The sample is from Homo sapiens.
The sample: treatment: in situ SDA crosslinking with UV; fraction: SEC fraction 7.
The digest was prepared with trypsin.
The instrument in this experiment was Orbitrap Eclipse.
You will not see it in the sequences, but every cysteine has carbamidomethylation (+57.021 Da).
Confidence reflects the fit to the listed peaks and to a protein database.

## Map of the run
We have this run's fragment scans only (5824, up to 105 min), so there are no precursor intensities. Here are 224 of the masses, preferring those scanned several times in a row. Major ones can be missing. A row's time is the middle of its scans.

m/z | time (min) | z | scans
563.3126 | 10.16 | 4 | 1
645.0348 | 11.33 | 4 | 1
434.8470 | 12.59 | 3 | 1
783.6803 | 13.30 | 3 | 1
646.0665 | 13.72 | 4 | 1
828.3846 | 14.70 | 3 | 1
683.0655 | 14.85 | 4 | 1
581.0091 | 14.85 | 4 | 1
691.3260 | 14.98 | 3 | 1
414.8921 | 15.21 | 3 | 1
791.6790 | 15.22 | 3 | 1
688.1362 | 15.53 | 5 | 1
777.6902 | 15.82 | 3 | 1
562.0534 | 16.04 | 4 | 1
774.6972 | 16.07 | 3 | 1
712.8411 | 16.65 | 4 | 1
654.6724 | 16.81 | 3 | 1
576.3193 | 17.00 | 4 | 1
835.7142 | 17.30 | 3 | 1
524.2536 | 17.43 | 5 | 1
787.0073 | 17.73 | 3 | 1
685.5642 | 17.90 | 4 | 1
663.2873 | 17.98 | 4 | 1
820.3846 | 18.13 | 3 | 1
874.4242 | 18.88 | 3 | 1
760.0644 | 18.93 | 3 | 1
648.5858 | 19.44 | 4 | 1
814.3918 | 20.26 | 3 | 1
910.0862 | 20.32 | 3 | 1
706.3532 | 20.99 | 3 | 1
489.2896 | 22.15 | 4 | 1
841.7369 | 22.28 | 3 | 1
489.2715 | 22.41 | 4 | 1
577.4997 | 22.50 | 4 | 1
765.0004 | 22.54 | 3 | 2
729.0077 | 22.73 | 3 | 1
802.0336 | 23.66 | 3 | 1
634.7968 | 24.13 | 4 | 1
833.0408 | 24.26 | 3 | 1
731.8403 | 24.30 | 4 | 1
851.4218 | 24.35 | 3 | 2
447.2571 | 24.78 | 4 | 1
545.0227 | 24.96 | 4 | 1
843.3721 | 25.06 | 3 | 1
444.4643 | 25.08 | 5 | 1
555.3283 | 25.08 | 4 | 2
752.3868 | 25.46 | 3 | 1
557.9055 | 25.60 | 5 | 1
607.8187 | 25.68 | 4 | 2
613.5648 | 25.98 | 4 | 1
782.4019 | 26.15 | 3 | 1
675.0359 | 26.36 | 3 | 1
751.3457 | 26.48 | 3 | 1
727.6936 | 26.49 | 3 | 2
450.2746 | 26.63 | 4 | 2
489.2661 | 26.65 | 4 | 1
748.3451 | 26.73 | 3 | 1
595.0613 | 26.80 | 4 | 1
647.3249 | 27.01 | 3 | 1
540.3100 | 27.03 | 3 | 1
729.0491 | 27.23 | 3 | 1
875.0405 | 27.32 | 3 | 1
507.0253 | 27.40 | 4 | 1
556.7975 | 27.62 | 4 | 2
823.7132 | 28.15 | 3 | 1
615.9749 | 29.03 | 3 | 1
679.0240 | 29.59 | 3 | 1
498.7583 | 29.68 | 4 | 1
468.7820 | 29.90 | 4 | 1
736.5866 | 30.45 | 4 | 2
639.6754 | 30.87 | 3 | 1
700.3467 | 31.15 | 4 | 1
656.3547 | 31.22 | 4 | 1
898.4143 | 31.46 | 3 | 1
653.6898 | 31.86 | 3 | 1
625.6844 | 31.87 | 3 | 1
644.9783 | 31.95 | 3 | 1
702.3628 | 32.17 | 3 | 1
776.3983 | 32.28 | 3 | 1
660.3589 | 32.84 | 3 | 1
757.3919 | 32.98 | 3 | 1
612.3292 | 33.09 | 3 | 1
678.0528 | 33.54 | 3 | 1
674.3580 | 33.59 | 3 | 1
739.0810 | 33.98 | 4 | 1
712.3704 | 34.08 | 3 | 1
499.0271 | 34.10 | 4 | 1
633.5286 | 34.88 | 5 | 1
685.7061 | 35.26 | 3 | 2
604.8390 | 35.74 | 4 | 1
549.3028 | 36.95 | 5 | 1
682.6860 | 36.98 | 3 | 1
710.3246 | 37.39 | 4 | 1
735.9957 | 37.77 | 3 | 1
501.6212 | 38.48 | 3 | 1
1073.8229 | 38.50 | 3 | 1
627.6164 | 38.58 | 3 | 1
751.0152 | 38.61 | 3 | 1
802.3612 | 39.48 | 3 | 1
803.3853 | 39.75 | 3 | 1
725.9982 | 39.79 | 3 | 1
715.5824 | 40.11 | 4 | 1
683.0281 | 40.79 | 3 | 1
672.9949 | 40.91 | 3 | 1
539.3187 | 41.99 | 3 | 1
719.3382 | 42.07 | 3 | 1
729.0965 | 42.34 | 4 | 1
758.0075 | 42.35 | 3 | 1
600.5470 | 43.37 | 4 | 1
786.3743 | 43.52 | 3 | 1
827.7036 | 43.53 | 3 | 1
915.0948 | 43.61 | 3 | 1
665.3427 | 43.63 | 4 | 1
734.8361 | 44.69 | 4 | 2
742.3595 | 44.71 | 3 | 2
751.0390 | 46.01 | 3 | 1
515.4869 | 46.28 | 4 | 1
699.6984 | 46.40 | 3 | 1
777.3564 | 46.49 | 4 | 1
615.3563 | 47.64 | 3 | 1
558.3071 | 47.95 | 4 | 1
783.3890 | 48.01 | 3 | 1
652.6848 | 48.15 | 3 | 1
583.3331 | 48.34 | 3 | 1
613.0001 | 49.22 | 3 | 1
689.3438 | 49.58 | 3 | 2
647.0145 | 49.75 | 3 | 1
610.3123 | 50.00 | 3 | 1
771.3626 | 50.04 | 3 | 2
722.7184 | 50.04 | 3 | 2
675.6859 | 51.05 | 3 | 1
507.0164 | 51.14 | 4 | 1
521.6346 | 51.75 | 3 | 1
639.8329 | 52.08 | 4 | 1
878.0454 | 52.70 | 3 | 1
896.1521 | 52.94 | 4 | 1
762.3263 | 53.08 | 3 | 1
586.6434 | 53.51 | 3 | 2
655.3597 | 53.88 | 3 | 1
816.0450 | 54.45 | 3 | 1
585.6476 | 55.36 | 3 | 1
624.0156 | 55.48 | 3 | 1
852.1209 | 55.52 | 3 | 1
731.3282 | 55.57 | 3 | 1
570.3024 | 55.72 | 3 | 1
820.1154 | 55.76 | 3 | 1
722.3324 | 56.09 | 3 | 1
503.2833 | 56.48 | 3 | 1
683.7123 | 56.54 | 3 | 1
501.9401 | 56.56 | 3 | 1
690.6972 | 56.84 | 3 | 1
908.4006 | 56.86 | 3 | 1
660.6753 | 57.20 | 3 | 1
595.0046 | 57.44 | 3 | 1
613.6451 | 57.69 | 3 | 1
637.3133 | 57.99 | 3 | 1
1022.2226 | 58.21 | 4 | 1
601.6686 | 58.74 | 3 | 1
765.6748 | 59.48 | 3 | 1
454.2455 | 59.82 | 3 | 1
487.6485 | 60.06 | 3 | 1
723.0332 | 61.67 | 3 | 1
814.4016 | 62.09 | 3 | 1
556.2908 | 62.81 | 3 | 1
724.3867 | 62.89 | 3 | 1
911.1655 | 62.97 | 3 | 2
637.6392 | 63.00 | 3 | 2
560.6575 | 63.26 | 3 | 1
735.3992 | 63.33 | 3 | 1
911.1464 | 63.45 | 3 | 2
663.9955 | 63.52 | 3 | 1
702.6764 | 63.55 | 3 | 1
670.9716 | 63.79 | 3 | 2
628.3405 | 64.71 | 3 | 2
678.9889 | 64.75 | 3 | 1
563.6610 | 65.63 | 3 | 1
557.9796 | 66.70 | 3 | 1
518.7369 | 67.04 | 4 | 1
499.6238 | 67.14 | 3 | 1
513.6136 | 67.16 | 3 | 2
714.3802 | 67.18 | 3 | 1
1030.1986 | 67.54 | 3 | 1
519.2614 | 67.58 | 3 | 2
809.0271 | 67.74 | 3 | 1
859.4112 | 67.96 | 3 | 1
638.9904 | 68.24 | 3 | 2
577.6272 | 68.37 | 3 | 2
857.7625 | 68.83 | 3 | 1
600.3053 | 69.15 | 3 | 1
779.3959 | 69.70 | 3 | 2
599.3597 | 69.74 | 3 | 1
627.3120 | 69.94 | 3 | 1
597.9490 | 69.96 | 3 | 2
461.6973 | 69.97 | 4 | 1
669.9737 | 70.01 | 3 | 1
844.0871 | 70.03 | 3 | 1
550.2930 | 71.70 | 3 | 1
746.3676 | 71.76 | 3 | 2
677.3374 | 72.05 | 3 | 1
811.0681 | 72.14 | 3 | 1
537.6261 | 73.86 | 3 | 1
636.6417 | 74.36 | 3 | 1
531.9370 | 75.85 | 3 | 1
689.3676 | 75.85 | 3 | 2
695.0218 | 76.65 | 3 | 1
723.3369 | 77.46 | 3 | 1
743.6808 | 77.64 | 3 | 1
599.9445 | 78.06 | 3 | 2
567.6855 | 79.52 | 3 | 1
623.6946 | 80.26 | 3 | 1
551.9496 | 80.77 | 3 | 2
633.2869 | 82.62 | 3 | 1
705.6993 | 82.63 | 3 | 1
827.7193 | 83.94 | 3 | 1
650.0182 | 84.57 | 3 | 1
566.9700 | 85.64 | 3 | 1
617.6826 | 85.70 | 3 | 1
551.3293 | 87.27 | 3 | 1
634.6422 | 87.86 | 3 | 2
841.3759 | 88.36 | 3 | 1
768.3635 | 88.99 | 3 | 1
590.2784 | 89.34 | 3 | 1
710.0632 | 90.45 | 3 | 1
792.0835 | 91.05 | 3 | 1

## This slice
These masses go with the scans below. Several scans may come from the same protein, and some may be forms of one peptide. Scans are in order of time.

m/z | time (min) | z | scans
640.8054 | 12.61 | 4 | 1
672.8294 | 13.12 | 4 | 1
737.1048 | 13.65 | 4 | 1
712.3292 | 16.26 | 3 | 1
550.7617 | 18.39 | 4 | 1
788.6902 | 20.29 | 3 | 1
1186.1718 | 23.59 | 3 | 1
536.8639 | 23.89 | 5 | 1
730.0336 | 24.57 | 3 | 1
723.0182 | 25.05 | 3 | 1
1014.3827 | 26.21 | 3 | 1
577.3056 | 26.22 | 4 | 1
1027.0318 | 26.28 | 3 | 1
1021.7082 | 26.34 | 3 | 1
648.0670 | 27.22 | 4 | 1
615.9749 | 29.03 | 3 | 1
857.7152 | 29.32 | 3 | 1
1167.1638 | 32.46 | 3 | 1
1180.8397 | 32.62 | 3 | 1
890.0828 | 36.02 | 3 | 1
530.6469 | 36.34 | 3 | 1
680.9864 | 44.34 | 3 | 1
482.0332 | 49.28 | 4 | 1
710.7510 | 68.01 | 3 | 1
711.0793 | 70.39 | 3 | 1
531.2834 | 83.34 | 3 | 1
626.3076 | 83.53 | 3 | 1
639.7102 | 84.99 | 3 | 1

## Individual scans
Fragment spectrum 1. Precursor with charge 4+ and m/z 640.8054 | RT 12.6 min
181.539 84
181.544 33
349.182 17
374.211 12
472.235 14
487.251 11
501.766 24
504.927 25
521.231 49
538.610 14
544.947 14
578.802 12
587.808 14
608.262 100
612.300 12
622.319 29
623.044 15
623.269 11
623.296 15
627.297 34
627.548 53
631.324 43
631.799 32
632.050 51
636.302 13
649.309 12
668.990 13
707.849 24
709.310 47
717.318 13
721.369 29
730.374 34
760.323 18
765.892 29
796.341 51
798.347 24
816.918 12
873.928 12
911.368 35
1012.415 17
Call: PAEKPAETPVATSPTATDSTSGDSSR, probability 0.90
From: UV excision repair protein RAD23 homolog B (RAD23B, P54727)
Peak assignments:
y3	349.182
y5	521.231
y6	608.262
y7	709.310
y8	796.341
y9	911.368
y10	1012.415
b10-H2O++	501.766
b12-H2O++	587.808
b13-H2O++	631.324
b15-H2O++	730.374
b16-H2O++	765.892
b18-H2O++	873.928
p-H2O++++	636.302

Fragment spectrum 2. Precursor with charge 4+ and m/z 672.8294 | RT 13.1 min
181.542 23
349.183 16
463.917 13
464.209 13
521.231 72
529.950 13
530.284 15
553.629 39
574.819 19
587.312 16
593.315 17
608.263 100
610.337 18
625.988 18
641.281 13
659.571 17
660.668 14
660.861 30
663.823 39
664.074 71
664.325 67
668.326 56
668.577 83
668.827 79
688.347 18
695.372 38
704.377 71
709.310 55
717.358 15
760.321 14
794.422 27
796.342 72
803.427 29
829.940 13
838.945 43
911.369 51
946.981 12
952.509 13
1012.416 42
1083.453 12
Relative to scan 1, this peptide measures about 128.10 Da heavier. The peaks in common include scan 1's y3, y5, y6, y7, y8, y9 and y10.
Call: KPAEKPAETPVATSPTATDSTSGDSSR, probability 0.99
From: UV excision repair protein RAD23 homolog B (RAD23B, P54727)
Peak assignments:
y3	349.183
y4	464.209
y5	521.231
y6	608.263
y7	709.310
y8	796.342
y9	911.369
y10	1012.416
y11	1083.453
y13++	641.281
b9	952.509
b11++	574.819
b12++	610.337
b13++	660.861
b14++	704.377
b16++	803.427
b17++	838.945
b18+++	593.315
b19++	946.981
b20+++	660.668
b14-H2O++	695.372
b16-H2O++	794.422
b17-H2O++	829.940
p-H2O++++	668.326
p-NH3++++	668.577
p-NH3++++ M+1	668.827

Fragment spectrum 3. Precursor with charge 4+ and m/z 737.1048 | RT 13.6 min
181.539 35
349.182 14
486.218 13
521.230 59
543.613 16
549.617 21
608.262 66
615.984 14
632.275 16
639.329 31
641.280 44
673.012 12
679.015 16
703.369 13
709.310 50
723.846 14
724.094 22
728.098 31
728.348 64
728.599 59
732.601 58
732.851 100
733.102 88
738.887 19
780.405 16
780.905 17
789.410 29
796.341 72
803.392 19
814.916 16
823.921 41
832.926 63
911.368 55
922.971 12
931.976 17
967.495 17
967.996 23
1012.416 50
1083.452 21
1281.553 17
Compared with scan 2, the neutral mass is about 257.10 Da heavier. Shared peaks include that scan's y5, y6, y7, y8, y9, y10, y11 and y13++. Moved by the same mass, divided by the ion's charge: that scan's b11++ to 703.369 (b13++ here), b12++ to 738.887 (b14++ here), b13++ to 789.410 (b15++ here), b14++ to 832.926 (b16++ here), b16++ to 931.976 (b18++ here).
Call: QEKPAEKPAETPVATSPTATDSTSGDSSR, probability 0.90
From: UV excision repair protein RAD23 homolog B (RAD23B, P54727)
Peak assignments:
y3	349.182
y5	521.230
y6	608.262
y7	709.310
y8	796.341
y9	911.368
y10	1012.416
y11	1083.452
y13	1281.553
y13++	641.280
b13++	703.369
b14++	738.887
b15++	789.410
b16++	832.926
b18++	931.976
b19++	967.495
b20+++	679.015
y13-H2O++	632.275
b15-H2O++	780.405
b16-H2O++	823.921
b18-H2O++	922.971
p-H2O++++	732.601
p-NH3++++	732.851
internal PTATD	486.218
p-NH3++++ M+1	733.102
b15-H2O++ M+1	780.905
b19++ M+1	967.996

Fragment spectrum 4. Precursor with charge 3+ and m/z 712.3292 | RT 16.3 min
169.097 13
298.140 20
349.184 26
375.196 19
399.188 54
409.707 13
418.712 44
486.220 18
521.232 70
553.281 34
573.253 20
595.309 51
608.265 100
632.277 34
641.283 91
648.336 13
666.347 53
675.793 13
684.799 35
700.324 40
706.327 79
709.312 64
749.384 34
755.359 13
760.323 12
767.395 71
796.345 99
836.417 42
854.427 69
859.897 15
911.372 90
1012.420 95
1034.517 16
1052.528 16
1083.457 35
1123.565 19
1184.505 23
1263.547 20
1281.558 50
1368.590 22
Relative to scan 1, this peptide measures about 425.23 Da lighter. The peaks in common include that scan's y3, y5, y6, y7, y8, y9 and y10.
Call: PAETPVATSPTATDSTSGDSSR, probability 0.99
From: UV excision repair protein RAD23 homolog B (RAD23B, P54727)
Peak assignments:
y3	349.184
y5	521.232
y6	608.265
y7	709.312
y8	796.345
y9	911.372
y10	1012.420
y11	1083.457
y12	1184.505
y13	1281.558
y13++	641.283
y14	1368.590
y14++	684.799
b2	169.097
b3	298.140
b4	399.188
b6	595.309
b7	666.347
b8	767.395
b9	854.427
b11	1052.528
b12	1123.565
y13-H2O	1263.547
y13-H2O++	632.277
y14-H2O++	675.793
y18-H2O++	859.897
b7-H2O	648.336
b8-H2O	749.384
b9-H2O	836.417
b11-H2O	1034.517
p-H2O+++	706.327
internal PTATD	486.220
internal PTATDS	573.253

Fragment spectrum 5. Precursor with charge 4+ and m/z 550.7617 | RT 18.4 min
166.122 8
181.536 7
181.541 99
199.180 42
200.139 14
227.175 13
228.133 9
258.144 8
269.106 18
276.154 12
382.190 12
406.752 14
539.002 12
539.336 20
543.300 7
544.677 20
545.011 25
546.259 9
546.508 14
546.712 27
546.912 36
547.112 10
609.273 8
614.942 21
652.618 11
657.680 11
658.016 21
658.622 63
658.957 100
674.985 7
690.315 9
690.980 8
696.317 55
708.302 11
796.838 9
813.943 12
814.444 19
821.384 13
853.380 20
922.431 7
Call: LLMHLEEM(+15.99)QHTISTDEEK, probability 0.98
From: Rho guanine nucleotide exchange factor 1 (ARHGEF1, Q92888)
Peak assignments:
y2	276.154
y6	708.302
y7	821.384
y8	922.431
y13++	796.838
y14++	853.380
y15+++	614.942
y16+++	658.622
y17+++	696.317
b2	227.175
y2-H2O	258.144
a2	199.180
p-H2O++++	546.259
p-NH3++++	546.508
internal LMH	382.190
y16+++ M+1	658.957

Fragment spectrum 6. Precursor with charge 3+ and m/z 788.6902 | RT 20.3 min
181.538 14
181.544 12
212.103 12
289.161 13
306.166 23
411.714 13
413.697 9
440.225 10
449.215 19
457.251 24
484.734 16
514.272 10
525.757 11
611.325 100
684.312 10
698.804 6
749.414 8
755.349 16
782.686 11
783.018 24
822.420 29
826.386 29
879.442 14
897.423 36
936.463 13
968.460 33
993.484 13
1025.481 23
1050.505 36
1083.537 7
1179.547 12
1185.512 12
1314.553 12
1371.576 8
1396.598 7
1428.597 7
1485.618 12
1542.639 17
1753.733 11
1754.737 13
Call: (+42.01)-MDRPAAAAAAGCEGGGGPNPGPAGGR, probability 0.99
From: Phosphatidylinositol-3-phosphate phosphatase MTMR1 (MTMR1, Q13613)
Peak assignments:
y3	289.161
y5	457.251
y6	514.272
y7	611.325
y7++	306.166
y9	822.420
y9++	411.714
y10	879.442
y10++	440.225
y11	936.463
y12	993.484
y13	1050.505
y13++	525.757
y14	1179.547
y16	1396.598
y16++	698.804
b6	684.312
b7	755.349
b8	826.386
b8++	413.697
b9	897.423
b9++	449.215
b10	968.460
b10++	484.734
b11	1025.481
b12	1185.512
b13	1314.553
b14	1371.576
b15	1428.597
b16	1485.618
b17	1542.639
b19	1753.733
p-H2O+++	782.686
p-NH3+++	783.018
internal PN	212.103
b19 M+1	1754.737

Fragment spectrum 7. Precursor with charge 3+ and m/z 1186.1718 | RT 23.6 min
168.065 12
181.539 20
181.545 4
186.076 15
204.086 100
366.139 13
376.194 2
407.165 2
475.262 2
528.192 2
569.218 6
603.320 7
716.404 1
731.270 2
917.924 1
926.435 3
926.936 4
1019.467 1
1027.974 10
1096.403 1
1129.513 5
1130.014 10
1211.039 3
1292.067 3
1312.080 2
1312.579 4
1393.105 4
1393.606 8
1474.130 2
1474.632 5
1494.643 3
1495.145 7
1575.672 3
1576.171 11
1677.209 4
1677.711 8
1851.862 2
Call: WTNDLGSN(+1704.63)M(+15.99)TIGAVNSR, probability 0.90
From: Avidin (AVD, P02701, Gallus gallus), a common contaminant
Peak assignments:
y3	376.194
y4	475.262
y6	603.320
y7	716.404
HexNAc-2H2O	168.065
HexNAc-H2O	186.076
HexNAc	204.086
HexHexNAc	366.139
Hex2HexNAc	528.192
Y0++	926.435
Y1++	1027.974
Y2++	1129.513
Y0	1851.862
Y0++ M+1	926.936
Y2++ M+1	1130.014

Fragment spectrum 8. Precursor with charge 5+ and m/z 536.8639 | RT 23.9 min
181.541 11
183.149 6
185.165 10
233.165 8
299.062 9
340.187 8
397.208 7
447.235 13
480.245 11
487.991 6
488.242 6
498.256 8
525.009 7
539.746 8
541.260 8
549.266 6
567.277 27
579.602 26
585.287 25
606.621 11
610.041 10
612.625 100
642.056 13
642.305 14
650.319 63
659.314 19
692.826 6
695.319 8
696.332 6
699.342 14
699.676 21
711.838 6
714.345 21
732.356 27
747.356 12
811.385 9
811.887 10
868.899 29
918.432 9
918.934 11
Call: PLEGTSFIVDQANRPHCVPDYHK, probability 0.99
From: Zyxin (ZYX, Q15942)
Peak assignments:
y3	447.235
y5	659.314
y11++	711.838
y12++	747.356
y13++	811.385
y13+++	541.260
y14++	868.899
y14+++	579.602
y15+++	612.625
y16+++	650.319
y17+++	699.342
b3	340.187
b4	397.208
b5	498.256
b6	585.287
b7	732.356
b5-H2O	480.245
b6-H2O	567.277
b7-H2O	714.345
a2	183.149
y17+++ M+1	699.676
y13++ M+1	811.887

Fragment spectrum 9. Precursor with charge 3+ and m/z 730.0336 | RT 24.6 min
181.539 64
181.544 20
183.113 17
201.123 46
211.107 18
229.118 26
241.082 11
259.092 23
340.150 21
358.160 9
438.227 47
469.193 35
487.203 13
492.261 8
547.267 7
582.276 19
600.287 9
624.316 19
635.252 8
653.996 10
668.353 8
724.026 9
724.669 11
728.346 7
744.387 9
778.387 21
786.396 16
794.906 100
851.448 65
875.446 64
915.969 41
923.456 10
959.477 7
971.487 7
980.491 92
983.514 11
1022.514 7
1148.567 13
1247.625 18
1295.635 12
Call: EVEELQGRPGAFPSETNLSK, probability 0.90
From: E3 ubiquitin-protein ligase UBR3 (UBR3, Q6ZT12)
Peak assignments:
y7	778.387
y8	875.446
y8++	438.227
y9	1022.514
y12	1247.625
y12++	624.316
y15++	794.906
y16++	851.448
y17++	915.969
y18++	980.491
y18+++	653.996
b2	229.118
b3	358.160
b4	487.203
b5	600.287
b6	728.346
y15-NH3++	786.396
y18-H2O++	971.487
b2-H2O	211.107
b3-H2O	340.150
b4-H2O	469.193
b5-H2O	582.276
b8-H2O	923.456
b11-H2O	1148.567
b12-H2O	1295.635
a2	201.123
p-H2O+++	724.026
internal EE-H2O	241.082
internal EE	259.092

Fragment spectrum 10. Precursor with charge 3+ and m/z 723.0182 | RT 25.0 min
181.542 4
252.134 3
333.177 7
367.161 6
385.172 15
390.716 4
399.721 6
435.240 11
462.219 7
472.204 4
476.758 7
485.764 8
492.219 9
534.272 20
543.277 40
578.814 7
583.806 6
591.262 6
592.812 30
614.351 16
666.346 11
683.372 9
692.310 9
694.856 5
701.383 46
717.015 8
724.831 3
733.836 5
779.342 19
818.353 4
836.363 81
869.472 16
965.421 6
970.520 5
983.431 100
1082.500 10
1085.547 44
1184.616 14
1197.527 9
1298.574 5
Call: not identified

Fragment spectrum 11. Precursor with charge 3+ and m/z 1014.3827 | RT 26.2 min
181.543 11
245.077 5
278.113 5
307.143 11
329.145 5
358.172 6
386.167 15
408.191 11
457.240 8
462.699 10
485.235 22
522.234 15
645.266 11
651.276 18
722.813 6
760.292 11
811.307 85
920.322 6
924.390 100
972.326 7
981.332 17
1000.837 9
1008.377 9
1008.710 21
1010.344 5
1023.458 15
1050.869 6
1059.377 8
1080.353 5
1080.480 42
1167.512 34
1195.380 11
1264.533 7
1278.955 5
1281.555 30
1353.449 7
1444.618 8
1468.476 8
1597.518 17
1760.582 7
Call: VNDGVCDCCDGTDEYNSGVICENTCK, probability 0.99
From: Glucosidase 2 subunit beta (PRKCSH, P14314)
Peak assignments:
y2	307.143
y3	408.191
y4	522.234
y5	651.276
y6	811.307
y7	924.390
y7++	462.699
y8	1023.458
y9	1080.480
y10	1167.512
y11	1281.555
y12	1444.618
y12++	722.813
y21++	1278.955
b3	329.145
b4	386.167
b5	485.235
b6	645.266
b7	760.292
b8	920.322
b9	1080.353
b10	1195.380
b12	1353.449
b13	1468.476
b14	1597.518
b15	1760.582
y11-NH3	1264.533
a4	358.172
a5	457.240
p-H2O+++	1008.377
p-NH3+++	1008.710
internal DE	245.077
internal YN	278.113

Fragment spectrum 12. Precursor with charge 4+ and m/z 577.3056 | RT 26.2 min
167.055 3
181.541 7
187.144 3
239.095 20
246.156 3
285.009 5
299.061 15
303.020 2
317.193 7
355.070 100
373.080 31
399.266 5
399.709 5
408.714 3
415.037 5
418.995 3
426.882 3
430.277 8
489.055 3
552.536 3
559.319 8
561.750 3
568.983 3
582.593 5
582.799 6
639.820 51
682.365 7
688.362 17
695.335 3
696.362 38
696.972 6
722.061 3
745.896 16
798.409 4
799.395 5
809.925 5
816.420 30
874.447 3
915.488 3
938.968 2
Call: FAGAHLRPEGQNLVQEELAAR, probability 0.90
From: tRNA-dihydrouridine(47) synthase [NAD(P)(+)]-like (DUS3L, Q96G46)
Peak assignments:
y2	246.156
y3	317.193
y4	430.277
y5	559.319
y6	688.362
y7	816.420
y7++	408.714
y8	915.488
b11++	582.799
b12++	639.820
b12+++	426.882
b13++	696.362
b14++	745.896
b15++	809.925
b16++	874.447
b17++	938.968
y7-H2O	798.409
y7-NH3	799.395
y7-H2O++	399.709

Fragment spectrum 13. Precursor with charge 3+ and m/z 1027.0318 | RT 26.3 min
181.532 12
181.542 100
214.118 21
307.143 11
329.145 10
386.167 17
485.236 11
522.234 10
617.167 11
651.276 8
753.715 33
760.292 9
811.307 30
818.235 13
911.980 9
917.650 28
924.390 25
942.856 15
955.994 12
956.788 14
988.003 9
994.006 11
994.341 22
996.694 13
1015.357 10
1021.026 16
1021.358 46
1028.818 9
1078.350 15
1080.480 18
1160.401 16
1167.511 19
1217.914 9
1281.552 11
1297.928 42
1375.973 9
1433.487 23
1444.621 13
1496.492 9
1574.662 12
Compared with scan 11, the neutral mass is about 37.95 Da heavier. The peaks in common include scan 11's y4, y5, y6, y7, y9, y10, y11 and y12. Moved by the same mass, divided by the ion's charge: scan 11's y21++ to 1297.928.
Call: VNDGVCDCCDGTDEYNSGVICENTCK with a calcium ion in place of two protons (+37.947 Da) (unlocalised), probability 0.90
From: Glucosidase 2 subunit beta (PRKCSH, P14314)
Peak assignments:
y2	307.143
y4	522.234
y5	651.276
y6	811.307
y7	924.390
y9	1080.480
y10	1167.511
y11	1281.552
y12	1444.621
y16++	942.856
y19++	1160.401
y20++	1217.914
y21++	1297.928
y23++	1375.973
y23+++	917.650
y24++	1433.487
y24+++	955.994
y25+++	994.006
b2	214.118
b3	329.145
b4	386.167
b5	485.236
b7	760.292
p-H2O+++	1021.026
p-NH3+++	1021.358
y25+++ M+1	994.341

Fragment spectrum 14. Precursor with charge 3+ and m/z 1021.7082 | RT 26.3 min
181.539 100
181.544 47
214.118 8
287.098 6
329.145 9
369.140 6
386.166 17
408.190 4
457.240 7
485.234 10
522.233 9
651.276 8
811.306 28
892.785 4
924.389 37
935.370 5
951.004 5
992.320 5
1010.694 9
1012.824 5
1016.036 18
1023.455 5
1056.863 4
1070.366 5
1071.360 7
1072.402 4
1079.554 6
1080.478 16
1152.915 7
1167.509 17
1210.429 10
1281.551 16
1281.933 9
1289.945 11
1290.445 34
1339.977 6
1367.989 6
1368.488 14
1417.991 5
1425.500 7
Against scan 11, the neutral mass is about 21.98 Da heavier. The peaks in common include scan 11's y4, y5, y6, y7, y8, y9, y10 and y11. Shifted by that mass, divided by the ion's charge: that scan's y21++ to 1289.945.
Call: VNDGVCDCCDGTDEYNSGVICENTCK + a sodium ion in place of a proton (+21.982 Da) (site open), probability 0.90
From: Glucosidase 2 subunit beta (PRKCSH, P14314)
Peak assignments:
y3	408.190
y4	522.233
y5	651.276
y6	811.306
y7	924.389
y8	1023.455
y9	1080.478
y10	1167.509
y11	1281.551
y18++	1072.402
y21++	1289.945
y23++	1367.989
y24++	1425.500
b2	214.118
b3	329.145
b4	386.166
b5	485.234
b4-NH3	369.140
a5	457.240
p-NH3+++	1016.036
internal NDG	287.098
y23++ M+1	1368.488

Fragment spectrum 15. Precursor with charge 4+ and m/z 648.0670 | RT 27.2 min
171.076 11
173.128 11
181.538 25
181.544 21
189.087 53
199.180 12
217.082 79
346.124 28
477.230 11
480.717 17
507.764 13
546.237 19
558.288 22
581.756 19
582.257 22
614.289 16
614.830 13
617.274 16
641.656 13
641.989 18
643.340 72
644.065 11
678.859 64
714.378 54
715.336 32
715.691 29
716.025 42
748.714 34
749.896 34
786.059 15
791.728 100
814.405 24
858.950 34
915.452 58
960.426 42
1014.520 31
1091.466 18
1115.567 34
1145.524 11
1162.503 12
Call: SEEVTREEMAAAGLTVTVTHSNEK, probability 0.99
From: BAG family molecular chaperone regulator 1 (BAG1, Q99933)
Peak assignments:
y4	477.230
y5	614.289
y6	715.336
y7	814.405
y8	915.452
y9	1014.520
y9++	507.764
y10	1115.567
y10++	558.288
y11++	614.830
y12++	643.340
y13++	678.859
y14++	714.378
y15++	749.896
y20+++	715.691
y21+++	748.714
y22+++	791.728
b2	217.082
b3	346.124
b5	546.237
b8	960.426
b8++	480.717
b9	1091.466
b10	1162.503
b10++	581.756
b11++	617.274
a2	189.087
b10++ M+1	582.257
y20+++ M+1	716.025

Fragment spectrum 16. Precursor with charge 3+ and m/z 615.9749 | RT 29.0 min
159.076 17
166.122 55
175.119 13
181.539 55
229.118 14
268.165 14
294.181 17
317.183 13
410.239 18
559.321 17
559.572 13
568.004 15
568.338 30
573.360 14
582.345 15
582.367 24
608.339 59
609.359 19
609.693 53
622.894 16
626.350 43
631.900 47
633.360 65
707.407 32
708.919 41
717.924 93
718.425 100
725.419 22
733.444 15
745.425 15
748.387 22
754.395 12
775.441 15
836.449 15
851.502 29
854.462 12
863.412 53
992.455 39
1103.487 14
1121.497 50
Call: EGKPTIVEEDDPELFK, probability 0.90
From: DnaJ homolog subfamily C member 8 (DNAJC8, O75937)
Peak assignments:
y2	294.181
y5	633.360
y5++	317.183
y6	748.387
y7	863.412
y8	992.455
y9	1121.497
b6	626.350
b7	725.419
b8	854.462
y9-H2O	1103.487
b6-H2O	608.339
b7-H2O	707.407
b8-H2O	836.449
a2	159.076

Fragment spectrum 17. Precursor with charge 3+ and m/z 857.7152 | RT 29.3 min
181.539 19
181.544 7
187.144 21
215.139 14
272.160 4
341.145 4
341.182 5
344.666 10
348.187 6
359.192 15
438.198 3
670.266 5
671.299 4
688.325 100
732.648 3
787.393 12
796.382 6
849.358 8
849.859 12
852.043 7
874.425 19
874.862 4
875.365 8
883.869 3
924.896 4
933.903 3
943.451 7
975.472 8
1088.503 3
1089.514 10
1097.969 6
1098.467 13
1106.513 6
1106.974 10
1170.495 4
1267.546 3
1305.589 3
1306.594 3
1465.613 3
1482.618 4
Call: TIGSPPNEFYCSENTSVPNESNK, probability 0.99
From: Ubiquitin carboxyl-terminal hydrolase 38 (USP38, Q8NB14)
Peak assignments:
y3	348.187
y6	688.325
y6++	344.666
y7	787.393
y8	874.425
y9	975.472
y10	1089.514
y12	1305.589
y13	1465.613
y19++	1106.974
b2	215.139
b3	272.160
b4	359.192
b8	796.382
b9	943.451
b10	1106.513
b13	1482.618
y6-NH3	671.299
y19-H2O++	1097.969
y19-NH3++	1098.467
y21-NH3++	1170.495
b4-H2O	341.182
b10-H2O	1088.503
a2	187.144
p-NH3+++	852.043
internal PNE	341.145
internal PPNE	438.198
y12 M+1	1306.594

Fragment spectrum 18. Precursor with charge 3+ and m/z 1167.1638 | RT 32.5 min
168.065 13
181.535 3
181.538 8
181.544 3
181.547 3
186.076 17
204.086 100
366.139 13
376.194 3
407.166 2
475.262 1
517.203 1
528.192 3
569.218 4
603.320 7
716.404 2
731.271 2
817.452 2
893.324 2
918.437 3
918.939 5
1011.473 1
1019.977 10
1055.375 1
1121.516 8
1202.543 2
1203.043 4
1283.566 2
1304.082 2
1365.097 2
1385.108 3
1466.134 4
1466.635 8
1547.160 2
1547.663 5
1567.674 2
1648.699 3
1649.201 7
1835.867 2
Call: WTNDLGSN(+1663.61)MTIGAVNSR, probability 0.90
From: Avidin (AVD, P02701, Gallus gallus), a common contaminant
Peak assignments:
y3	376.194
y4	475.262
y6	603.320
y7	716.404
y8	817.452
b4	517.203
HexNAc-2H2O	168.065
HexNAc-H2O	186.076
HexNAc	204.086
HexHexNAc	366.139
Hex2HexNAc	528.192
Y0++	918.437
Y1++	1019.977
Y2++	1121.516
Y3++	1202.543
Y4++	1283.566
Y0	1835.867
Y0++ M+1	918.939
Y3++ M+1	1203.043

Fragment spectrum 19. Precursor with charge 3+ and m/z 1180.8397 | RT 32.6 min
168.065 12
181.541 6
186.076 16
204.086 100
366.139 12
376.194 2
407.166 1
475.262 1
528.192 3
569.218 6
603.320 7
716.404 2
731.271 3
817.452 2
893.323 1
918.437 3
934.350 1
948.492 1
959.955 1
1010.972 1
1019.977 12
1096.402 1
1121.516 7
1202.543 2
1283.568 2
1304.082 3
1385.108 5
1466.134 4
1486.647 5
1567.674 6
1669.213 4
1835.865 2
Call: WTNDLGSN(+1704.63)MTIGAVNSR, probability 0.90
From: Avidin (AVD, P02701, Gallus gallus), a common contaminant
Peak assignments:
y3	376.194
y4	475.262
y6	603.320
y7	716.404
y8	817.452
y9	948.492
HexNAc-2H2O	168.065
HexNAc-H2O	186.076
HexNAc	204.086
HexHexNAc	366.139
Hex2HexNAc	528.192
Y0++	918.437
Y1++	1019.977
Y2++	1121.516
Y3++	1202.543
Y4++	1283.568
Y0	1835.865

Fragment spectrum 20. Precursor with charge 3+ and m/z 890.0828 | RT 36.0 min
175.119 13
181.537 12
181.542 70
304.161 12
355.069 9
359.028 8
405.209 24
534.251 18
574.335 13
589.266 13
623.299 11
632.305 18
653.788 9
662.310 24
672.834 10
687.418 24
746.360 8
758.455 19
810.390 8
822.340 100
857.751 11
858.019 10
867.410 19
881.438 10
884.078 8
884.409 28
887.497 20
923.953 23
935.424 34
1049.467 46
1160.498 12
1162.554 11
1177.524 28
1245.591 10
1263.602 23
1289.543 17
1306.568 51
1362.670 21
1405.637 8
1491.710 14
Call: KVQAFLAECDTVEQNICQETER, probability 0.99
From: BAG family molecular chaperone regulator 1 (BAG1, Q99933)
Peak assignments:
y1	175.119
y2	304.161
y3	405.209
y4	534.251
y5	662.310
y6	822.340
y7	935.424
y8	1049.467
y9	1177.524
y9++	589.266
y10	1306.568
y10++	653.788
y11	1405.637
b5	574.335
b6	687.418
b7	758.455
b8	887.497
b10	1162.554
b11	1263.602
b11++	632.305
b12	1362.670
b13	1491.710
b13++	746.360
b14++	810.390
b15++	867.410
b16++	923.953
y9-NH3	1160.498
y10-NH3	1289.543
b11-H2O	1245.591
b11-H2O++	623.299
b12-H2O++	672.834
p-H2O+++	884.078
p-NH3+++	884.409

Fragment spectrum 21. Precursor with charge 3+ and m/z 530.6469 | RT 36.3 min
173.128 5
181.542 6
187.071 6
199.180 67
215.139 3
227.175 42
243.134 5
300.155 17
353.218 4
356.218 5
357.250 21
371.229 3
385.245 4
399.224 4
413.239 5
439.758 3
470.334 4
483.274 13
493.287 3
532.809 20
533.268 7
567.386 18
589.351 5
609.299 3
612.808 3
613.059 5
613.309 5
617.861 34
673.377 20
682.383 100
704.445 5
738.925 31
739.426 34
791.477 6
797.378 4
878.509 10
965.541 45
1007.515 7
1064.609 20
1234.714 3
Call: ILEGLVSSSHPLPLK, probability 0.99
From: Ubiquitin carboxyl-terminal hydrolase 38 (USP38, Q8NB14)
Peak assignments:
y3	357.250
y4	470.334
y5	567.386
y6	704.445
y7	791.477
y8	878.509
y8++	439.758
y9	965.541
y9++	483.274
y10	1064.609
y10++	532.809
y11++	589.351
y12	1234.714
y12++	617.861
y13++	682.383
y14++	738.925
b2	227.175
b3	356.218
b4	413.239
y13-H2O++	673.377
a2	199.180
a4	385.245
internal EG	187.071
internal LE-CO	215.139
internal LE	243.134
internal LEG	300.155
internal EGLV	399.224
y14++ M+1	739.426

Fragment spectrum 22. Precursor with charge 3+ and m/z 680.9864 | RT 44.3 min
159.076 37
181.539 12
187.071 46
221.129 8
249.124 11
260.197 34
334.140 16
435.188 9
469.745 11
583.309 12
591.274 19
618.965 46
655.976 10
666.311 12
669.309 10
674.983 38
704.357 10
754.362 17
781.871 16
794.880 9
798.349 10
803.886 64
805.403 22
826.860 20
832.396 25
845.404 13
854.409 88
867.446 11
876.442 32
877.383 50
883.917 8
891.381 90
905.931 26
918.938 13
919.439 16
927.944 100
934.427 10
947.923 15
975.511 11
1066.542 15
Call: no peptide assigned

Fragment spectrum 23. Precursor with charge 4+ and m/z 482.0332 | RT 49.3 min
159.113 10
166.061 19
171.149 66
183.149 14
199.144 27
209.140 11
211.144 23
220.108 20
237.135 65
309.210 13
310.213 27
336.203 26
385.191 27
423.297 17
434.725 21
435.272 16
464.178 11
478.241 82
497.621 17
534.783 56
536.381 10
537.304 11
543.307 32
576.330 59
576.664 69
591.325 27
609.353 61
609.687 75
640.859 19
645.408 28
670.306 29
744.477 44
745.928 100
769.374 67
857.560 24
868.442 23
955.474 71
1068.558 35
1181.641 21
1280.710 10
Call: no peptide assigned

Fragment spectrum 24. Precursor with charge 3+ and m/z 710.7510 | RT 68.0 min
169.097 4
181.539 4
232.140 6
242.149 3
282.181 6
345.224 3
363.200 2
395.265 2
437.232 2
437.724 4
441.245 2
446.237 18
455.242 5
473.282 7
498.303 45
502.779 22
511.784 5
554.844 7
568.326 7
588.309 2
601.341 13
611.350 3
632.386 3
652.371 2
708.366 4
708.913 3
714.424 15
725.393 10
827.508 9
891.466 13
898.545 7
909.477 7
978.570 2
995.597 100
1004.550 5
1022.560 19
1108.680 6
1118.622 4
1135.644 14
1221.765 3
Call: QIIQQNPSLLPALLQQIGR, probability 0.99
From: UV excision repair protein RAD23 homolog B (RAD23B, P54727)
Peak assignments:
y2	232.140
y3	345.224
y4	473.282
y5	601.341
y6	714.424
y7	827.508
y8	898.545
y9	995.597
y9++	498.303
y10	1108.680
y10++	554.844
y11	1221.765
b2	242.149
b5	611.350
b6	725.393
b8	909.477
b9	1022.560
b10	1135.644
y9-NH3	978.570
b6-NH3	708.366
b8-H2O	891.466
b9-H2O	1004.550
b10-NH3	1118.622
internal PA	169.097
internal LPA	282.181
internal LLPA	395.265

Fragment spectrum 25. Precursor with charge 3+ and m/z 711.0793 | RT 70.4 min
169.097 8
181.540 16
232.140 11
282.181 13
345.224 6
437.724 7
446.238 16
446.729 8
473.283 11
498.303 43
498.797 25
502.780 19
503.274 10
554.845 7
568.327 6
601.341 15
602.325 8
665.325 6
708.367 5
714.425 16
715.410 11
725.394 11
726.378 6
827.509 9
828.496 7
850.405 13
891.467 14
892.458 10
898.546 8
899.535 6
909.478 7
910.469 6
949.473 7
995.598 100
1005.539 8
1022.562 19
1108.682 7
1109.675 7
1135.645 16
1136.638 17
Call: QIIQQNPSLLPALLQQIGR picked at isotope +1, probability 0.65 / QIIQQN(+0.98)PSLLPALLQQIGR, probability 0.10 / Q(+0.98)IIQQNPSLLPALLQQIGR, probability 0.05 / anything else, probability 0.20
From: UV excision repair protein RAD23 homolog B (RAD23B, P54727), if the peptide is right
Peak assignments for the first candidate:
y2	232.140
y3	345.224
y4	473.283
y5	601.341
y6	714.425
y7	827.509
y8	898.546
y9	995.598
y9++	498.303
y10	1108.682
y10++	554.845
b6	725.394
b8	909.478
b9	1022.562
b10	1135.645
b6-NH3	708.367
b8-H2O	891.467
b8-NH3	892.458
b9-NH3	1005.539
internal PA	169.097
internal LPA	282.181

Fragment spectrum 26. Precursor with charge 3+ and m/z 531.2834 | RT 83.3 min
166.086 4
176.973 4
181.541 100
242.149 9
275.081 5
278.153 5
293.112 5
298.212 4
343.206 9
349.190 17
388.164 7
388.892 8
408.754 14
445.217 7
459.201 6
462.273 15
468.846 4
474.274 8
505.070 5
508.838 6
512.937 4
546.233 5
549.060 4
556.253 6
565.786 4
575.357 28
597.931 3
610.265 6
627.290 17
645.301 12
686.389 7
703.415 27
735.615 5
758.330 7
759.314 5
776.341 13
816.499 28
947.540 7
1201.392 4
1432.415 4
Call: CNLASVMLQLLAMK, probability 0.99
From: ATP-dependent RNA helicase DHX33 (DHX33, Q9H6R0)
Peak assignments:
y2	278.153
y3	349.190
y4	462.273
y5	575.357
y6	703.415
y7	816.499
y7++	408.754
y8	947.540
y8++	474.274
b2	275.081
b3	388.164
b4	459.201
b5	546.233
b6	645.301
b7	776.341
y6-NH3	686.389
b6-H2O	627.290
b7-H2O	758.330
b7-NH3	759.314
internal LQ	242.149
internal LLA	298.212

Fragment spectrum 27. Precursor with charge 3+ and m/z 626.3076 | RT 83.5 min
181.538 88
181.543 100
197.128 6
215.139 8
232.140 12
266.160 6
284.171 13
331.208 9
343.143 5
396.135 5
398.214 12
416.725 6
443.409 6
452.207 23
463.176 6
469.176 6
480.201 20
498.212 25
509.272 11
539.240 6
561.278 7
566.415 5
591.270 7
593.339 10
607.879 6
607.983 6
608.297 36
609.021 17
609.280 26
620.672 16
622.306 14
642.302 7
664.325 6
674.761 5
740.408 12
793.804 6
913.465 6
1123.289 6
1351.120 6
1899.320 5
Call: unknown

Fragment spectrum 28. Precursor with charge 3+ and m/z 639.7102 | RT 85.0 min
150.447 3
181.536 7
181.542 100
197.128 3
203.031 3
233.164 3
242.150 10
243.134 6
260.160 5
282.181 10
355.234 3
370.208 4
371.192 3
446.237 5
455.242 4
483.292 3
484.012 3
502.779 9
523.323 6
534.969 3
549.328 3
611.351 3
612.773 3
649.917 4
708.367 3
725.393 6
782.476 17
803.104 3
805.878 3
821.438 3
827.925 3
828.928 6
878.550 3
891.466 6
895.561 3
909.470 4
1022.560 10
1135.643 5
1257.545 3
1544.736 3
Relative to scan 24, the neutral mass is about 213.12 Da lighter. The peaks in common include that scan's b2, b5, b6, b8, b9 and b10. Moved by the same mass: scan 24's y4 to 260.160 (y2 here), y9 to 782.476 (y7 here), y10 to 895.561 (y8 here).
Call: QIIQQNPSLLPALLQQI, probability 0.98
From: UV excision repair protein RAD23 homolog B (RAD23B, P54727)
Peak assignments:
y2	260.160
y7	782.476
y8	895.561
b2	242.150
b3	355.234
b4	483.292
b5	611.351
b6	725.393
b8	909.470
b9	1022.560
b10	1135.643
y2-NH3	243.134
y3-H2O	370.208
y3-NH3	371.192
b6-NH3	708.367
b8-H2O	891.466
internal LPA	282.181
internal PALLQ	523.323

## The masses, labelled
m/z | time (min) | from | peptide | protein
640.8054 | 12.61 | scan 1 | PAEKPAETPVATSPTATDSTSGDSSR | RAD23B
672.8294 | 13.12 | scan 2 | KPAEKPAETPVATSPTATDSTSGDSSR | RAD23B
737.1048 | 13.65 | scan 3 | QEKPAEKPAETPVATSPTATDSTSGDSSR | RAD23B
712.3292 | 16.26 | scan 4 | PAETPVATSPTATDSTSGDSSR | RAD23B
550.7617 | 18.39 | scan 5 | LLMHLEEM(+15.99)QHTISTDEEK | ARHGEF1
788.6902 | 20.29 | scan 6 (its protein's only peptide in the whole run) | (+42.01)-MDRPAAAAAAGCEGGGGPNPGPAGGR | MTMR1 (rests on one peptide)
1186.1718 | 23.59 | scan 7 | WTNDLGSN(+1704.63)M(+15.99)TIGAVNSR | AVD of Gallus gallus, a contaminant
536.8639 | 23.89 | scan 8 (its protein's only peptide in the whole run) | PLEGTSFIVDQANRPHCVPDYHK | ZYX (rests on one peptide)
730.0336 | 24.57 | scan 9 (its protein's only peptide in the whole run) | EVEELQGRPGAFPSETNLSK | UBR3 (rests on one peptide)
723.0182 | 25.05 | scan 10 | unlabelled | -
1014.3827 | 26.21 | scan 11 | VNDGVCDCCDGTDEYNSGVICENTCK | PRKCSH
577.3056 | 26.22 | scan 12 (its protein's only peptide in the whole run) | FAGAHLRPEGQNLVQEELAAR | DUS3L (rests on one peptide)
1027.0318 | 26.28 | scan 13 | VNDGVCDCCDGTDEYNSGVICENTCK with a calcium ion in place of two protons (+37.947 Da) (unlocalised) | PRKCSH
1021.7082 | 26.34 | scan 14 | VNDGVCDCCDGTDEYNSGVICENTCK, carrying a sodium ion in place of a proton (+21.982 Da) at an undetermined site | PRKCSH
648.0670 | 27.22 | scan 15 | SEEVTREEMAAAGLTVTVTHSNEK | BAG1
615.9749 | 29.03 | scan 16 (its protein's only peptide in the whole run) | EGKPTIVEEDDPELFK | DNAJC8 (rests on one peptide)
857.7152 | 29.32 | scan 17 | TIGSPPNEFYCSENTSVPNESNK | USP38
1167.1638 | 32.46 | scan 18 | WTNDLGSN(+1663.61)MTIGAVNSR | AVD of Gallus gallus, a contaminant
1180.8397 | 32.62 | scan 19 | WTNDLGSN(+1704.63)MTIGAVNSR | AVD of Gallus gallus, a contaminant
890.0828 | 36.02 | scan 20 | KVQAFLAECDTVEQNICQETER | BAG1
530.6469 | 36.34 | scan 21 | ILEGLVSSSHPLPLK | USP38
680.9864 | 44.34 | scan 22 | unlabelled | -
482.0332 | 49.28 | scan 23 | unlabelled | -
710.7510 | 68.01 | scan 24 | QIIQQNPSLLPALLQQIGR | RAD23B
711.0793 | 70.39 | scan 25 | QIIQQNPSLLPALLQQIGR picked at isotope +1 (uncertain) | RAD23B, if the peptide is right
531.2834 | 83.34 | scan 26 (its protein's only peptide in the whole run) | CNLASVMLQLLAMK | DHX33 (rests on one peptide)
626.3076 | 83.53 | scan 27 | unlabelled | -
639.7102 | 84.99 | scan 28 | QIIQQNPSLLPALLQQI | RAD23B

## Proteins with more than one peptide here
- Scans 1, 2, 3, 4, 24 and 28: 6 peptides of UV excision repair protein RAD23 homolog B (RAD23B, P54727). These scans cover residues 145-173 and 290-308 of its 409 residues. Scan 25 may belong here too.
- Scans 15 and 20: 2 peptides of BAG family molecular chaperone regulator 1 (BAG1, Q99933). These scans cover residues 131-154 and 314-335 of its 345 residues.
- Scans 17 and 21: 2 peptides of Ubiquitin carboxyl-terminal hydrolase 38 (USP38, Q8NB14). These scans cover residues 4-18 and 677-699 of its 1042 residues.